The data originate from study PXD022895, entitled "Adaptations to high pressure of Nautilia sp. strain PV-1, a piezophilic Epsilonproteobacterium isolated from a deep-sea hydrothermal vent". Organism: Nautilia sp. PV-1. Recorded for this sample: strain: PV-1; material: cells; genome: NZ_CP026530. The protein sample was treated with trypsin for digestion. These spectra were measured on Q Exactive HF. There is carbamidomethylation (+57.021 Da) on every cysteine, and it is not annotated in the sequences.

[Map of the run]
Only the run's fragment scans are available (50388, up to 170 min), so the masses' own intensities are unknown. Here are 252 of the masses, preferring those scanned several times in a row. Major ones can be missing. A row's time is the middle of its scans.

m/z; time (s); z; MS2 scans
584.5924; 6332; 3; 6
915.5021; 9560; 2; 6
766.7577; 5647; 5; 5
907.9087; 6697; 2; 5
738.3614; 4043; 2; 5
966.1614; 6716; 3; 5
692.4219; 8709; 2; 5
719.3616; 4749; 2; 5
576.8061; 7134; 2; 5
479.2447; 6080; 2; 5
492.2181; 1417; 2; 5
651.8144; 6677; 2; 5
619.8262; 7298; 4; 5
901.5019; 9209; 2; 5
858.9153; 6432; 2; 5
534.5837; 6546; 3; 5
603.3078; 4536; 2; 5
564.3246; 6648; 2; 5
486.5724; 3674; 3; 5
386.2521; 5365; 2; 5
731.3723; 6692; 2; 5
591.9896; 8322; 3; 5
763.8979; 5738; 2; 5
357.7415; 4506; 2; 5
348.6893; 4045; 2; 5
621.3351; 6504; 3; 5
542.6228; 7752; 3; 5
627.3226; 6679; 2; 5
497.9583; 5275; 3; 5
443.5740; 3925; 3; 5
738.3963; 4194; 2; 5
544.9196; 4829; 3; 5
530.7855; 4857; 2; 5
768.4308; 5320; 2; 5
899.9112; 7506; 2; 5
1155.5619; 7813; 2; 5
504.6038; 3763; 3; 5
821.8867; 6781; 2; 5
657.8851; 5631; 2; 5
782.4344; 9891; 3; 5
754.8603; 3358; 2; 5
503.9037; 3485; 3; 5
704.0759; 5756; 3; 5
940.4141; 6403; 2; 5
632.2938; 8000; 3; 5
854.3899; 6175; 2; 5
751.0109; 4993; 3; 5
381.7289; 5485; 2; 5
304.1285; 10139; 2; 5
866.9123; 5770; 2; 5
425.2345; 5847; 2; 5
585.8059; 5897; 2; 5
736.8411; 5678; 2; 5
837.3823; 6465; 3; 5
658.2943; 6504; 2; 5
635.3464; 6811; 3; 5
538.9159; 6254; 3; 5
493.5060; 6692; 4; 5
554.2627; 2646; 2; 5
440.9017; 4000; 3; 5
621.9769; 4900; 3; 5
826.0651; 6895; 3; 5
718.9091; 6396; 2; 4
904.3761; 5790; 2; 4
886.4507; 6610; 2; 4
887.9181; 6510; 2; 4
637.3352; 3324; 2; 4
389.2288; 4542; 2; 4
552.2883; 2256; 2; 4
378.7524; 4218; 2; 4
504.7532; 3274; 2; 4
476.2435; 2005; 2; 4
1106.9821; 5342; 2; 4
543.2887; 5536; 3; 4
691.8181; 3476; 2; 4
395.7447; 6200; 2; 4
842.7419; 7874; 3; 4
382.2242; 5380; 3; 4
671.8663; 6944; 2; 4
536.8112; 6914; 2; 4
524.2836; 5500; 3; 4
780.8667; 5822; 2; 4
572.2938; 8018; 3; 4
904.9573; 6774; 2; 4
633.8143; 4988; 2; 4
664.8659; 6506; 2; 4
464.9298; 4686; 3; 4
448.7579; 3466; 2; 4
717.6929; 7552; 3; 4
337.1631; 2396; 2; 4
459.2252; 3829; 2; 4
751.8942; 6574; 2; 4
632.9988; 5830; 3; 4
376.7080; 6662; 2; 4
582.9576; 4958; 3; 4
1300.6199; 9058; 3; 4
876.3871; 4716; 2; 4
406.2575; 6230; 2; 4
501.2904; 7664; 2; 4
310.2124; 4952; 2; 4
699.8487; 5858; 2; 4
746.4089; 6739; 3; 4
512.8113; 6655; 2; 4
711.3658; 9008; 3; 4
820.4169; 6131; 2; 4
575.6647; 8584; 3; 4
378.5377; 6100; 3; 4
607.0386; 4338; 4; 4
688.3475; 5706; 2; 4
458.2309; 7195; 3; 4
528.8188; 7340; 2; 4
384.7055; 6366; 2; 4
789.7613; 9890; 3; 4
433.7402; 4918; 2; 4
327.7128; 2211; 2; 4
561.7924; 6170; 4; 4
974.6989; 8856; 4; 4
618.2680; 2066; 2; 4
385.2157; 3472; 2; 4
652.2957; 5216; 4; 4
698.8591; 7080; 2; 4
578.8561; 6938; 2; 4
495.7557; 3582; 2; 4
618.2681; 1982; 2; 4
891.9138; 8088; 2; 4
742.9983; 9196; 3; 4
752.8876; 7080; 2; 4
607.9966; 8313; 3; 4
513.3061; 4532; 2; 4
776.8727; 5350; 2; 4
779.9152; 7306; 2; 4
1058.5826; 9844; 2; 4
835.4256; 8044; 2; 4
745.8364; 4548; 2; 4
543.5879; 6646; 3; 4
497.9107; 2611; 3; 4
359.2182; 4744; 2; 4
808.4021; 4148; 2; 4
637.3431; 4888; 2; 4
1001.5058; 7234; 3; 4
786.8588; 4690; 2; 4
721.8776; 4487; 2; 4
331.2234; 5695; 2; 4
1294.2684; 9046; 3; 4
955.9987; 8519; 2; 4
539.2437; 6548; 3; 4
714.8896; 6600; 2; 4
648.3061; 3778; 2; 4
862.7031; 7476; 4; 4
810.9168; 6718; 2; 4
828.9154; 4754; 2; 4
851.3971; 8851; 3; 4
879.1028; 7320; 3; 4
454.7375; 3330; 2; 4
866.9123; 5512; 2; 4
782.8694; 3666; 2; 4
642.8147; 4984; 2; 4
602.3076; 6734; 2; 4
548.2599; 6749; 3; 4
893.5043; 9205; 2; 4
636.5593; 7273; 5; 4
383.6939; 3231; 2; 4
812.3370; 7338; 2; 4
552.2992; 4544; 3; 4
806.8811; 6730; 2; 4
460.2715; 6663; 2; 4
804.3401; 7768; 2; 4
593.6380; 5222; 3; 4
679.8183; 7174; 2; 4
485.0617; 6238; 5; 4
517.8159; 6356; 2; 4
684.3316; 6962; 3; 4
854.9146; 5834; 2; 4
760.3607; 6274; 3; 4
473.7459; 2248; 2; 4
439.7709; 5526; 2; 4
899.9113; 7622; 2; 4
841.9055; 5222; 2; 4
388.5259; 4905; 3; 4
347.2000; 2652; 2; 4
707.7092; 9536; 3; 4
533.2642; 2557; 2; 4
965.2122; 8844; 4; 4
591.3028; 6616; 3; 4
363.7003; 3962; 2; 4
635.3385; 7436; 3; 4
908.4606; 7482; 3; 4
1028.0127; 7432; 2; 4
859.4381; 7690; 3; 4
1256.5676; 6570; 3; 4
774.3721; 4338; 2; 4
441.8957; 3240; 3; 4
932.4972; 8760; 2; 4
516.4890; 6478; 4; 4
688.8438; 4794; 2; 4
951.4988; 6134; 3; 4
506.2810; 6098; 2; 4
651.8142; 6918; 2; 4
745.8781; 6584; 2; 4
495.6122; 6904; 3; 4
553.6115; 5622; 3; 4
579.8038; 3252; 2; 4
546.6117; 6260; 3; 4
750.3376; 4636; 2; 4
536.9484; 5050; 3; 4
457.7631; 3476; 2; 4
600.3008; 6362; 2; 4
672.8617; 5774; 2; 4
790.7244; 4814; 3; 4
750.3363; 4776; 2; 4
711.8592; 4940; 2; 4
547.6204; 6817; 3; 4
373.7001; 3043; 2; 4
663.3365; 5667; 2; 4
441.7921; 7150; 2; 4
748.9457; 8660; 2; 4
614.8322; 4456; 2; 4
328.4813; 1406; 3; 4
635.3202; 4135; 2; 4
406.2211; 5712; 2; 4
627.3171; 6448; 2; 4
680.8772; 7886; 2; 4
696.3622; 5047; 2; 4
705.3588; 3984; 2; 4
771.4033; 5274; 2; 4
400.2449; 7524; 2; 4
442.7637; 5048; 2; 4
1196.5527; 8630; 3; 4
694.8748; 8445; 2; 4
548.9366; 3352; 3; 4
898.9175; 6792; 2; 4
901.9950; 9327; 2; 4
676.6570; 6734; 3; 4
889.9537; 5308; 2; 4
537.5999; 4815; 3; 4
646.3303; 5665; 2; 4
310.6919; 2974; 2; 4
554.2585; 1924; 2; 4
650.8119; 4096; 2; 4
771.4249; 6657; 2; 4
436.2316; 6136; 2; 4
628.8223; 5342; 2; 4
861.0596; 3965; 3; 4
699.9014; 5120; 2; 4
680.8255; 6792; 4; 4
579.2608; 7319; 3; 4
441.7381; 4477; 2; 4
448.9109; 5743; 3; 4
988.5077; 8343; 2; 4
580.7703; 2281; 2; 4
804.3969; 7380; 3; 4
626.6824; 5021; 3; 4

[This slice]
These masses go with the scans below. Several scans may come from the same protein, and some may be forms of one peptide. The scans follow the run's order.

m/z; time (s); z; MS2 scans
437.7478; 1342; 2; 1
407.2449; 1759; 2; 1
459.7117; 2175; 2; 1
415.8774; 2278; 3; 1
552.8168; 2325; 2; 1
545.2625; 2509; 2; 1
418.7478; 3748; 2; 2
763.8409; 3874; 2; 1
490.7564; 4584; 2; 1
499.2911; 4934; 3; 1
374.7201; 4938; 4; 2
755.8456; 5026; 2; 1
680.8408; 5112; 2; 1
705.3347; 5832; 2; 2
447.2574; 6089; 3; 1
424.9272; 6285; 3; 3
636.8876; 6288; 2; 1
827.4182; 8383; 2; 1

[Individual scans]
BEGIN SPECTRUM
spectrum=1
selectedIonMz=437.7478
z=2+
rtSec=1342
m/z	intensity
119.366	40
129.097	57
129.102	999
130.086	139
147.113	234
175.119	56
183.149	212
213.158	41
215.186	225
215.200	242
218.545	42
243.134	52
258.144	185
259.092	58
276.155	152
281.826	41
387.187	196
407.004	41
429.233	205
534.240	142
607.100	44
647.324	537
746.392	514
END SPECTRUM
Top hit: KVLEEEK - secure
Source protein: ATP-binding protein-atpases involved in chromosome partitioning (NAMH_1349, B9L5V4, Nautilia profundicola)
Interpreted peaks:
mz,ion
147.113,y1
276.155,y2
534.240,y4
647.324,y5
746.392,y6
129.102,y1-H2O
130.086,y1-NH3
258.144,y2-H2O
387.187,y3-H2O
429.233,parent-NH3^2+
213.158,int. VL
243.134,int. LE
259.092,int. EE

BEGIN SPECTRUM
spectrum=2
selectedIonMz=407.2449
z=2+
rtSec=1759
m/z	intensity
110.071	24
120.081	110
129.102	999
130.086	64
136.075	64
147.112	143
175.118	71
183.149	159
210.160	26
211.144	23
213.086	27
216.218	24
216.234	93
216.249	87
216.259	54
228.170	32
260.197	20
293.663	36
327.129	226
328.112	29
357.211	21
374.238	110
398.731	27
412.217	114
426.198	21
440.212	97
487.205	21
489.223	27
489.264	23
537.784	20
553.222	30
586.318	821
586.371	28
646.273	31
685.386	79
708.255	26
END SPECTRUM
Top hit: KVPDNLK - secure
Source protein: Fumarate reductase iron-sulfur subunit (NAMH_1124, B9LA63, Nautilia profundicola)
Interpreted peaks:
mz,ion
147.112,y1
260.197,y2
374.238,y3
489.264,y4
586.318,y5
293.663,y5^2+
685.386,y6
228.170,b2
129.102,y1-H2O
130.086,y1-NH3
357.211,y3-NH3
210.160,b2-H2O
211.144,b2-NH3
398.731,parent-NH3^2+
327.129,int. PDN
426.198,int. VPDN
440.212,int. PDNL

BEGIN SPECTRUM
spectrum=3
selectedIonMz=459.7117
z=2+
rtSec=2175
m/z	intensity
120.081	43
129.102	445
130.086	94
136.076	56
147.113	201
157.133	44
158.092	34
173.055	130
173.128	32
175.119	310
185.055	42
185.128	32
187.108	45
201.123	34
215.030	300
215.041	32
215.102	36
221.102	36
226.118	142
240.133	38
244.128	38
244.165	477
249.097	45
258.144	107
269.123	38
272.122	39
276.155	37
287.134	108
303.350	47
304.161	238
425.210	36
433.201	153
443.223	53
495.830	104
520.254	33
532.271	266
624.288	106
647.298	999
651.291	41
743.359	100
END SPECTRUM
Top hit: DGVDVEER - secure
Source protein: Fumarate reductase iron-sulfur subunit (NAMH_1124, B9LA63, Nautilia profundicola)
Interpreted peaks:
mz,ion
175.119,y1
304.161,y2
433.201,y3
532.271,y4
647.298,y5
173.055,b2
272.122,b3
158.092,y1-NH3
287.134,y2-NH3
244.128,a3
187.108,int. VD-CO
215.102,int. VD

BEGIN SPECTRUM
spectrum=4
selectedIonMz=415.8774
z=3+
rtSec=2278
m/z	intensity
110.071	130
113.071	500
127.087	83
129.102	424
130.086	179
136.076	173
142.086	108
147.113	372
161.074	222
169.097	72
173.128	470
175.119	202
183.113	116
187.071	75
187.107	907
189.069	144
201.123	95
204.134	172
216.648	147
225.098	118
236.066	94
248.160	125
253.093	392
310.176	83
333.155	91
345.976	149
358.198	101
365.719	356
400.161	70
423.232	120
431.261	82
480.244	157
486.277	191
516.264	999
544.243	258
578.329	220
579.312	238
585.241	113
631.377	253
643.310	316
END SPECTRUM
Top hit: DVGEDNIATRR - probable
Source protein: Fumarate reductase iron-sulfur subunit (NAMH_1124, B9LA63, Nautilia profundicola)
Interpreted peaks:
mz,ion
175.119,y1
365.719,y6^2+
423.232,y7^2+
516.264,y9^2+
486.277,y4-NH3
187.107,a2

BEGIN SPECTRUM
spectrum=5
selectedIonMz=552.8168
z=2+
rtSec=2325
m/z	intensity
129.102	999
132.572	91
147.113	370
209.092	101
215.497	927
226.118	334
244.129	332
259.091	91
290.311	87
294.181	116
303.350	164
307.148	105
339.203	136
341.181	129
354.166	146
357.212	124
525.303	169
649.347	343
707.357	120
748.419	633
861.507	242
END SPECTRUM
Top hit: DKLVTNSSIK - probable
Source protein: ATP-binding protein-atpases involved in chromosome partitioning (NAMH_1349, B9L5V4, Nautilia profundicola)
Interpreted peaks:
mz,ion
147.113,y1
649.347,y6
748.419,y7
861.507,y8
244.129,b2
357.212,b3
129.102,y1-H2O
226.118,b2-H2O
339.203,b3-H2O

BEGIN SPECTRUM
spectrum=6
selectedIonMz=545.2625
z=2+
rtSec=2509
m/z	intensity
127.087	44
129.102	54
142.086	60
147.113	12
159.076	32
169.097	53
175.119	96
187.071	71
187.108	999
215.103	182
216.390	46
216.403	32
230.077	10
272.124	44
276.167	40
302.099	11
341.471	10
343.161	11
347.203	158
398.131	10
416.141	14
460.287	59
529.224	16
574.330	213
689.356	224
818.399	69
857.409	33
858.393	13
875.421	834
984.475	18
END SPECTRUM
Top hit: DVGEDNIATR - secure
Source protein: Fumarate reductase iron-sulfur subunit (NAMH_1124, B9LA63, Nautilia profundicola)
Interpreted peaks:
mz,ion
175.119,y1
276.167,y2
347.203,y3
460.287,y4
574.330,y5
689.356,y6
818.399,y7
875.421,y8
215.103,b2
272.124,b3
857.409,y8-H2O
858.393,y8-NH3
187.108,a2
159.076,int. GE-CO
187.071,int. GE
230.077,int. DN
302.099,int. GED
343.161,int. DNI
416.141,int. GEDN

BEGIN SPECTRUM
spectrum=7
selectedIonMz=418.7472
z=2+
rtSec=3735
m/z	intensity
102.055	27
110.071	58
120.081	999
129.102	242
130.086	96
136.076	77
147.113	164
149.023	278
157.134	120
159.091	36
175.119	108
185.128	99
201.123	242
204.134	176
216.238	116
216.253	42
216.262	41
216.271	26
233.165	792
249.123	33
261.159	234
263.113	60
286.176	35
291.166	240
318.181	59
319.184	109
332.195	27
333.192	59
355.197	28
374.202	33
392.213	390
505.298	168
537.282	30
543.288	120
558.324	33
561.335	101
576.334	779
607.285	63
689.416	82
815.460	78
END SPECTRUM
Top hit: FIAITSGK - secure
Source protein: ATP-binding protein-atpases involved in chromosome partitioning (NAMH_1349, B9L5V4, Nautilia profundicola)
Interpreted peaks:
mz,ion
147.113,y1
204.134,y2
291.166,y3
392.213,y4
505.298,y5
576.334,y6
689.416,y7
261.159,b2
332.195,b3
129.102,y1-H2O
130.086,y1-NH3
374.202,y4-H2O
558.324,y6-H2O
233.165,a2
157.134,int. IA-CO
185.128,int. IA
286.176,int. AIT
120.081,imm(F)

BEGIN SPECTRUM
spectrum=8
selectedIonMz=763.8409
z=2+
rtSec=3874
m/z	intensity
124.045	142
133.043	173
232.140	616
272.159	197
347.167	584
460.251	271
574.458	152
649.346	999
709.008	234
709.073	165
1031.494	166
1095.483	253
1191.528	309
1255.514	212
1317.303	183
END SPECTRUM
Top hit: SAICGSCAM[Oxidation]IIN[Deamidated]GR - probable
Source protein: Fumarate reductase iron-sulfur subunit (NAMH_1124, B9LA63, Nautilia profundicola)
Interpreted peaks:
mz,ion
232.140,y2
347.167,y3
460.251,y4
1095.483,y10
1255.514,y11
272.159,b3
1031.494,y10-CH4SO
1191.528,y11-CH4SO
133.043,imm(C(cam))

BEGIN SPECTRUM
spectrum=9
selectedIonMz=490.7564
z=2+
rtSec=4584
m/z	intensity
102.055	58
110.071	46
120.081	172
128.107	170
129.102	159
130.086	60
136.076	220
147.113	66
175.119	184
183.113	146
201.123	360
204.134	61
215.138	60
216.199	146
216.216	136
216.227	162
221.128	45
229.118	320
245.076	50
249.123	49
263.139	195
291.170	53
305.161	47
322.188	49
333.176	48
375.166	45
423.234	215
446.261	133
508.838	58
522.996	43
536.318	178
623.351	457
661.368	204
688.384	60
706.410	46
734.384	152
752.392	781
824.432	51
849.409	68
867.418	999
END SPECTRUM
Top hit: IDESLTFR - secure
Source protein: Fumarate reductase iron-sulfur subunit (NAMH_1124, B9LA63, Nautilia profundicola)
Interpreted peaks:
mz,ion
175.119,y1
322.188,y2
423.234,y3
536.318,y4
623.351,y5
752.392,y6
867.418,y7
229.118,b2
305.161,y2-NH3
734.384,y6-H2O
849.409,y7-H2O
201.123,a2
215.138,int. LT
221.128,int. TF-CO
245.076,int. DE
249.123,int. TF
102.055,imm(E)
120.081,imm(F)

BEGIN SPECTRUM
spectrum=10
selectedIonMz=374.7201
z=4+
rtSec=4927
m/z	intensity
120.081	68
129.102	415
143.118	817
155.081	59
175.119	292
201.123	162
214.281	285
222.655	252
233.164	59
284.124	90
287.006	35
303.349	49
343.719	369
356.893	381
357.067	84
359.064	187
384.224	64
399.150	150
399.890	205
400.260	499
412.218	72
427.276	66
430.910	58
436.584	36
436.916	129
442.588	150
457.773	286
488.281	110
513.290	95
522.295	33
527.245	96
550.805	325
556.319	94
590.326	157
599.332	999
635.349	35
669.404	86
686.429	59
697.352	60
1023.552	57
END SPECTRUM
Top hit: GIKPGEDILELRR - secure
Source protein: Fumarate reductase iron-sulfur subunit (NAMH_1124, B9LA63, Nautilia profundicola)
Interpreted peaks:
mz,ion
175.119,y1
222.655,y3^2+
686.429,y5
343.719,y5^2+
400.260,y6^2+
457.773,y7^2+
522.295,y8^2+
550.805,y9^2+
599.332,y10^2+
399.890,y10^3+
442.588,y11^3+
697.352,b7
427.276,y3-NH3
556.319,y4-NH3
669.404,y5-NH3
513.290,y8-H2O^2+
590.326,y10-H2O^2+
143.118,a2
155.081,int. PG
284.124,int. PGE
399.150,int. PGED
412.218,int. KPGE

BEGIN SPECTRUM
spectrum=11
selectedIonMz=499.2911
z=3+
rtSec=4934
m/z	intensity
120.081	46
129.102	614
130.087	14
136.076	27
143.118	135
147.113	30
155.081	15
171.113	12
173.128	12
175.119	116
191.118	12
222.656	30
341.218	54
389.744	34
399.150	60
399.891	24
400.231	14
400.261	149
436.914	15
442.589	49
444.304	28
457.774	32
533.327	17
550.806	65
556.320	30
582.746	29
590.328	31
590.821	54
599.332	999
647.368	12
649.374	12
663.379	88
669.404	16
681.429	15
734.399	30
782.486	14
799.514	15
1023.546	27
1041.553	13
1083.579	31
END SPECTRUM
Same neutral mass as scan 10, in a different charge state and at about the same time. The peaks in common include that scan's y1, y3^2+, y6^2+, y7^2+, y9^2+, y10^2+, y10^3+ and y11^3+.
Top hit: GIKPGEDILELRR - secure
Source protein: Fumarate reductase iron-sulfur subunit (NAMH_1124, B9LA63, Nautilia profundicola)
Interpreted peaks:
mz,ion
175.119,y1
444.304,y3
222.656,y3^2+
799.514,y6
400.261,y6^2+
457.774,y7^2+
550.806,y9^2+
599.332,y10^2+
399.891,y10^3+
663.379,y11^2+
442.589,y11^3+
171.113,b2
556.320,y4-NH3
669.404,y5-NH3
782.486,y6-NH3
1083.579,y9-NH3
590.328,y10-H2O^2+
590.821,y10-NH3^2+
143.118,a2
155.081,int. PG
399.150,int. PGED

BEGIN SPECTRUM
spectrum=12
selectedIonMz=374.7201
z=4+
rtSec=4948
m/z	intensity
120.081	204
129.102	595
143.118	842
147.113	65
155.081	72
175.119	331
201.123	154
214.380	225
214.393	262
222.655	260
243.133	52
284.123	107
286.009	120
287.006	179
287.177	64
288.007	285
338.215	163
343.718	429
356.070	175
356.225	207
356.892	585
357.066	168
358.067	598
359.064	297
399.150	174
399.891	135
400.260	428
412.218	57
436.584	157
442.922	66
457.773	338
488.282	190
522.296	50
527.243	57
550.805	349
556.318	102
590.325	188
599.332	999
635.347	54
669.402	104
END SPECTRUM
Same precursor as scan 10 and at about the same time. The peaks in common include scan 10's y3^2+, y5^2+, y6^2+, y7^2+, y8^2+, y9^2+, y10^2+ and y10^3+.
Top hit: GIKPGEDILELRR - secure
Source protein: Fumarate reductase iron-sulfur subunit (NAMH_1124, B9LA63, Nautilia profundicola)
Interpreted peaks:
mz,ion
175.119,y1
222.655,y3^2+
287.177,y4^2+
343.718,y5^2+
400.260,y6^2+
457.773,y7^2+
522.296,y8^2+
550.805,y9^2+
599.332,y10^2+
399.891,y10^3+
556.318,y4-NH3
669.402,y5-NH3
590.325,y10-H2O^2+
143.118,a2
155.081,int. PG
243.133,int. LE
284.123,int. PGE
399.150,int. PGED
412.218,int. KPGE

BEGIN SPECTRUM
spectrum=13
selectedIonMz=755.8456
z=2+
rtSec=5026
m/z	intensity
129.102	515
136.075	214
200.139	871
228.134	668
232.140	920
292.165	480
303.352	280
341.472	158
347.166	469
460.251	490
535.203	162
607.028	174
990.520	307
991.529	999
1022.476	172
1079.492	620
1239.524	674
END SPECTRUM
Against scan 8, the neutral mass is about 15.99 Da lighter. Shared peaks include that scan's y2, y3 and y4. Moved by the same mass: that scan's y10 to 1079.492, y11 to 1239.524.
Top hit: SAICGSCAMIIN[Deamidated]GR - probable
Source protein: Fumarate reductase iron-sulfur subunit (NAMH_1124, B9LA63, Nautilia profundicola)
Interpreted peaks:
mz,ion
232.140,y2
347.166,y3
460.251,y4
1022.476,y9
1079.492,y10
1239.524,y11

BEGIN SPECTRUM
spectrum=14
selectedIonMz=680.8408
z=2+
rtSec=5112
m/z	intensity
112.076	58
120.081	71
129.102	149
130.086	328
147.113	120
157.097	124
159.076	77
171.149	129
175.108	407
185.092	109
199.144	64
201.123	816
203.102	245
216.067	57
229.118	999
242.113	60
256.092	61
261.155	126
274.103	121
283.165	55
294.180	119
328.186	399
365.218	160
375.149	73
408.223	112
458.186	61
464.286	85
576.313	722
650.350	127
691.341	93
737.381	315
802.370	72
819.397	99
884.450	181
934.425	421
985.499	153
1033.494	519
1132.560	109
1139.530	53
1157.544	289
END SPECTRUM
Top hit: DLVVDQDPAFNK - secure
Source protein: Fumarate reductase iron-sulfur subunit (NAMH_1124, B9LA63, Nautilia profundicola)
Interpreted peaks:
mz,ion
147.113,y1
261.155,y2
408.223,y3
576.313,y5
691.341,y6
819.397,y7
934.425,y8
1033.494,y9
1132.560,y10
229.118,b2
328.186,b3
129.102,y1-H2O
130.086,y1-NH3
802.370,y7-NH3
201.123,a2
171.149,int. VV-CO
199.144,int. VV
458.186,int. VDQD
120.081,imm(F)

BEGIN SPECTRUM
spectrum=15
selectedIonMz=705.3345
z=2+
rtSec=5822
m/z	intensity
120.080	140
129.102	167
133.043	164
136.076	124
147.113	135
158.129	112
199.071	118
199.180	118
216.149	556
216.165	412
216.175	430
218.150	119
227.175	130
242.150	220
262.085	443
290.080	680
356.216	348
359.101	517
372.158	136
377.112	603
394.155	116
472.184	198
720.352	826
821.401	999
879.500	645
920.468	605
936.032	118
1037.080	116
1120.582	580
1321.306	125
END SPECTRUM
Top hit: CESLVTPEEFAK - secure
Source protein: Fumarate reductase iron-sulfur subunit (NAMH_1124, B9LA63, Nautilia profundicola)
Interpreted peaks:
mz,ion
147.113,y1
218.150,y2
720.352,y6
821.401,y7
920.468,y8
1120.582,y10
290.080,b2
377.112,b3
129.102,y1-H2O
359.101,b3-H2O
472.184,b4-H2O
133.043,a1
262.085,a2
120.080,imm(F)

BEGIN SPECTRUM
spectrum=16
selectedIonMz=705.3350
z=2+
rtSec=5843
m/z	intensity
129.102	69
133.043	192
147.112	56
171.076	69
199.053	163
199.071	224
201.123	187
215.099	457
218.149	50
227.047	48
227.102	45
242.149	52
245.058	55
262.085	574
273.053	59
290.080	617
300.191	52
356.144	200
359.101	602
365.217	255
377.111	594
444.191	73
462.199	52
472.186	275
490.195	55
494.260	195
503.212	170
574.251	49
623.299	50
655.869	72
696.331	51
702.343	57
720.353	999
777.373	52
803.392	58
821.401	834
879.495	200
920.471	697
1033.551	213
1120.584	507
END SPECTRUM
The same precursor as scan 15 and at about the same time. Shared peaks include scan 15's b2, b3, y1, y2, y6, y7, y8 and y10.
Top hit: CESLVTPEEFAK - secure
Source protein: Fumarate reductase iron-sulfur subunit (NAMH_1124, B9LA63, Nautilia profundicola)
Interpreted peaks:
mz,ion
147.112,y1
218.149,y2
365.217,y3
494.260,y4
623.299,y5
720.353,y6
821.401,y7
920.471,y8
1033.551,y9
1120.584,y10
290.080,b2
377.111,b3
490.195,b4
129.102,y1-H2O
201.123,y2-NH3
702.343,y6-H2O
803.392,y7-H2O
359.101,b3-H2O
472.186,b4-H2O
133.043,a1
262.085,a2
462.199,a4
696.331,parent-H2O^2+
227.102,int. PE
300.191,int. SLV
356.144,int. PEE
503.212,int. PEEF
574.251,int. PEEFA

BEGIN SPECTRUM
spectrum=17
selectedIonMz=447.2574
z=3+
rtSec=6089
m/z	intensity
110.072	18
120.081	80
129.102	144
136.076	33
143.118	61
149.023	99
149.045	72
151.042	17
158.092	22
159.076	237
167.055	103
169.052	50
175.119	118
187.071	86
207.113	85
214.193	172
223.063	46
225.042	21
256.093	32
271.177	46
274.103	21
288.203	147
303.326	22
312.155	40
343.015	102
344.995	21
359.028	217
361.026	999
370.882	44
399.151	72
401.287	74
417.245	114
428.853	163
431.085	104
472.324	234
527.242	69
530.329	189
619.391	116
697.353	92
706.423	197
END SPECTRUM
Relative to scan 10, this peptide measures about 156.10 Da lighter. The peaks in common include scan 10's b7 and y1. Moved by the same mass: scan 10's y5 to 530.329 (y4 here).
Top hit: GIKPGEDILELR - probable
Source protein: Fumarate reductase iron-sulfur subunit (NAMH_1124, B9LA63, Nautilia profundicola)
Interpreted peaks:
mz,ion
175.119,y1
288.203,y2
417.245,y3
530.329,y4
697.353,b7
158.092,y1-NH3
271.177,y2-NH3
143.118,a2

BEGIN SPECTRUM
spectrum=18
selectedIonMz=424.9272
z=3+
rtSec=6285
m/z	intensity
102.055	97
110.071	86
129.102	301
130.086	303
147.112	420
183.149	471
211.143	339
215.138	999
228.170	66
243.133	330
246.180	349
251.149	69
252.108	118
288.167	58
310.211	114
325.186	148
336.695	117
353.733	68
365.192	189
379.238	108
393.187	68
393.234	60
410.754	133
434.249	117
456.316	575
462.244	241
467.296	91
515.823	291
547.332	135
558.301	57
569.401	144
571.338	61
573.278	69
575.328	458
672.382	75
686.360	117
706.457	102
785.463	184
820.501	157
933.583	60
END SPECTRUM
Top hit: IEPLNHLPIVK - secure
Source protein: Fumarate reductase iron-sulfur subunit (NAMH_1124, B9LA63, Nautilia profundicola)
Interpreted peaks:
mz,ion
147.112,y1
246.180,y2
456.316,y4
569.401,y5
706.457,y6
353.733,y6^2+
820.501,y7
410.754,y7^2+
933.583,y8
467.296,y8^2+
515.823,y9^2+
243.133,b2
129.102,y1-H2O
130.086,y1-NH3
228.170,y2-H2O
571.338,y10-H2O^2+
686.360,b6-H2O
215.138,a2
183.149,int. PL-CO
211.143,int. PL
251.149,int. HL
252.108,int. NH
310.211,int. PIV
325.186,int. PLN
365.192,int. LNH
462.244,int. PLNH
575.328,int. PLNHL
672.382,int. PLNHLP
102.055,imm(E)
110.071,imm(H)

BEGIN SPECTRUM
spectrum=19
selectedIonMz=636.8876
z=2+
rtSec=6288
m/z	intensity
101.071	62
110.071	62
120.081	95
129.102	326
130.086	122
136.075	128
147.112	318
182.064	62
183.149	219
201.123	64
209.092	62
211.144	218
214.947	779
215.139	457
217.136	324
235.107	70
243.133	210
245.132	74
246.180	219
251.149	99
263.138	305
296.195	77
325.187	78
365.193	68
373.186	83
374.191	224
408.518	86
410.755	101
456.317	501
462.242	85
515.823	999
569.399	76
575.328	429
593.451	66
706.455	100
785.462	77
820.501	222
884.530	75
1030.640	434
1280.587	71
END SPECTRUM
Same neutral mass as scan 18, in a different charge state and at about the same time. Recurring here: scan 18's y1, y2, y4, y5, y6, y7, y7^2+ and y9^2+.
Top hit: IEPLNHLPIVK - secure
Source protein: Fumarate reductase iron-sulfur subunit (NAMH_1124, B9LA63, Nautilia profundicola)
Interpreted peaks:
mz,ion
147.112,y1
246.180,y2
456.317,y4
569.399,y5
706.455,y6
820.501,y7
410.755,y7^2+
1030.640,y9
515.823,y9^2+
243.133,b2
129.102,y1-H2O
130.086,y1-NH3
215.139,a2
183.149,int. PL-CO
211.144,int. PL
251.149,int. HL
325.187,int. PLN
365.193,int. LNH
462.242,int. PLNH
575.328,int. PLNHL
110.071,imm(H)

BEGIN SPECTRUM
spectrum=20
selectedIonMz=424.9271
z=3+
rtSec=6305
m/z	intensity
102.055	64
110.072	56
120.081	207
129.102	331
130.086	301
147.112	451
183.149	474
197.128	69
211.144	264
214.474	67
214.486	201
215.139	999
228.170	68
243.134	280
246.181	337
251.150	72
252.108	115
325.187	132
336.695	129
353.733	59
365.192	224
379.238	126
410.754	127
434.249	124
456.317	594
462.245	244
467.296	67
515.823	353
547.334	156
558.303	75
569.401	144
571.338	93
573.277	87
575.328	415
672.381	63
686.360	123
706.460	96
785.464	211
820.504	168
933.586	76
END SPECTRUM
Same precursor as scan 18 and at about the same time. The peaks in common include that scan's y5, y6, y6^2+, y7, y7^2+, y8, y8^2+ and y9^2+.
Top hit: IEPLNHLPIVK - secure
Source protein: Fumarate reductase iron-sulfur subunit (NAMH_1124, B9LA63, Nautilia profundicola)
Interpreted peaks:
mz,ion
147.112,y1
246.181,y2
456.317,y4
569.401,y5
706.460,y6
353.733,y6^2+
820.504,y7
410.754,y7^2+
933.586,y8
467.296,y8^2+
515.823,y9^2+
243.134,b2
129.102,y1-H2O
130.086,y1-NH3
228.170,y2-H2O
571.338,y10-H2O^2+
686.360,b6-H2O
215.139,a2
183.149,int. PL-CO
211.144,int. PL
251.150,int. HL
252.108,int. NH
325.187,int. PLN
365.192,int. LNH
462.245,int. PLNH
575.328,int. PLNHL
672.381,int. PLNHLP
102.055,imm(E)
110.072,imm(H)

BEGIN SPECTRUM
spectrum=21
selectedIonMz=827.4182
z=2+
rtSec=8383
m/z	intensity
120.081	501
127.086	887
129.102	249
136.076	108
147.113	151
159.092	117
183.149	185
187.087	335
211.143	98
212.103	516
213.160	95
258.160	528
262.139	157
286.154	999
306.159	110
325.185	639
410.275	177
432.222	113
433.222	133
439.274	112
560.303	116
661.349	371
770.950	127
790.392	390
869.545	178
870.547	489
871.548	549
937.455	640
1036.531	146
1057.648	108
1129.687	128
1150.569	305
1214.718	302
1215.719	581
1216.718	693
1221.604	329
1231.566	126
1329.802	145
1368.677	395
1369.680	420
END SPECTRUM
Top hit: VWFANVFETGQIDK - secure
Source protein: Fumarate reductase iron-sulfur subunit (NAMH_1124, B9LA63, Nautilia profundicola)
Interpreted peaks:
mz,ion
147.113,y1
262.139,y2
560.303,y5
661.349,y6
790.392,y7
937.455,y8
1036.531,y9
1150.569,y10
1221.604,y11
1368.677,y12
286.154,b2
433.222,b3
129.102,y1-H2O
258.160,a2
432.222,int. FANV
120.081,imm(F)
159.092,imm(W)
1369.680,y12 M+1

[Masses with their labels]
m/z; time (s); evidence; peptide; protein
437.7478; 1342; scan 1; KVLEEEK; ATP-binding protein-atpases involved in chromosome partitioning (B9L5V4)
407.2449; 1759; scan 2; KVPDNLK; Fumarate reductase iron-sulfur subunit (B9LA63)
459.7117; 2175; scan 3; DGVDVEER; Fumarate reductase iron-sulfur subunit (B9LA63)
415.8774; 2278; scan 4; DVGEDNIATRR; Fumarate reductase iron-sulfur subunit (B9LA63)
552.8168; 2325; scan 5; DKLVTNSSIK; ATP-binding protein-atpases involved in chromosome partitioning (B9L5V4)
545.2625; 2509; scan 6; DVGEDNIATR; Fumarate reductase iron-sulfur subunit (B9LA63)
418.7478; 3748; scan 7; FIAITSGK; ATP-binding protein-atpases involved in chromosome partitioning (B9L5V4)
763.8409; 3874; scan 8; SAICGSCAM[Oxidation]IIN[Deamidated]GR; Fumarate reductase iron-sulfur subunit (B9LA63)
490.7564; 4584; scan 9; IDESLTFR; Fumarate reductase iron-sulfur subunit (B9LA63)
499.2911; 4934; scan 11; GIKPGEDILELRR; Fumarate reductase iron-sulfur subunit (B9LA63)
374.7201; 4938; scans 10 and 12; GIKPGEDILELRR; Fumarate reductase iron-sulfur subunit (B9LA63)
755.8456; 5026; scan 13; SAICGSCAMIIN[Deamidated]GR; Fumarate reductase iron-sulfur subunit (B9LA63)
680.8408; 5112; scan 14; DLVVDQDPAFNK; Fumarate reductase iron-sulfur subunit (B9LA63)
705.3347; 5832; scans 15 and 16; CESLVTPEEFAK; Fumarate reductase iron-sulfur subunit (B9LA63)
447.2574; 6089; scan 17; GIKPGEDILELR; Fumarate reductase iron-sulfur subunit (B9LA63)
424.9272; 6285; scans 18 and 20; IEPLNHLPIVK; Fumarate reductase iron-sulfur subunit (B9LA63)
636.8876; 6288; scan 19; IEPLNHLPIVK; Fumarate reductase iron-sulfur subunit (B9LA63)
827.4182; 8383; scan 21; VWFANVFETGQIDK; Fumarate reductase iron-sulfur subunit (B9LA63)

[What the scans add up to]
- Scans 1, 5 and 7: 3 peptides of ATP-binding protein-atpases involved in chromosome partitioning (NAMH_1349, B9L5V4, Nautilia profundicola). These scans cover residues 25-32, 229-238 and 269-275 of its 288 residues.
- Scans 2, 3, 4, 6, 8, 9, 10, 11, 12, 13, 14, 15, 16, 17, 18, 19, 20 and 21: 12 peptides of Fumarate reductase iron-sulfur subunit (NAMH_1124, B9LA63, Nautilia profundicola). These scans cover residues 46-53, 58-71, 91-113, 127-145, 189-196, 221-233, 237-247 and 250-263 of its 319 residues.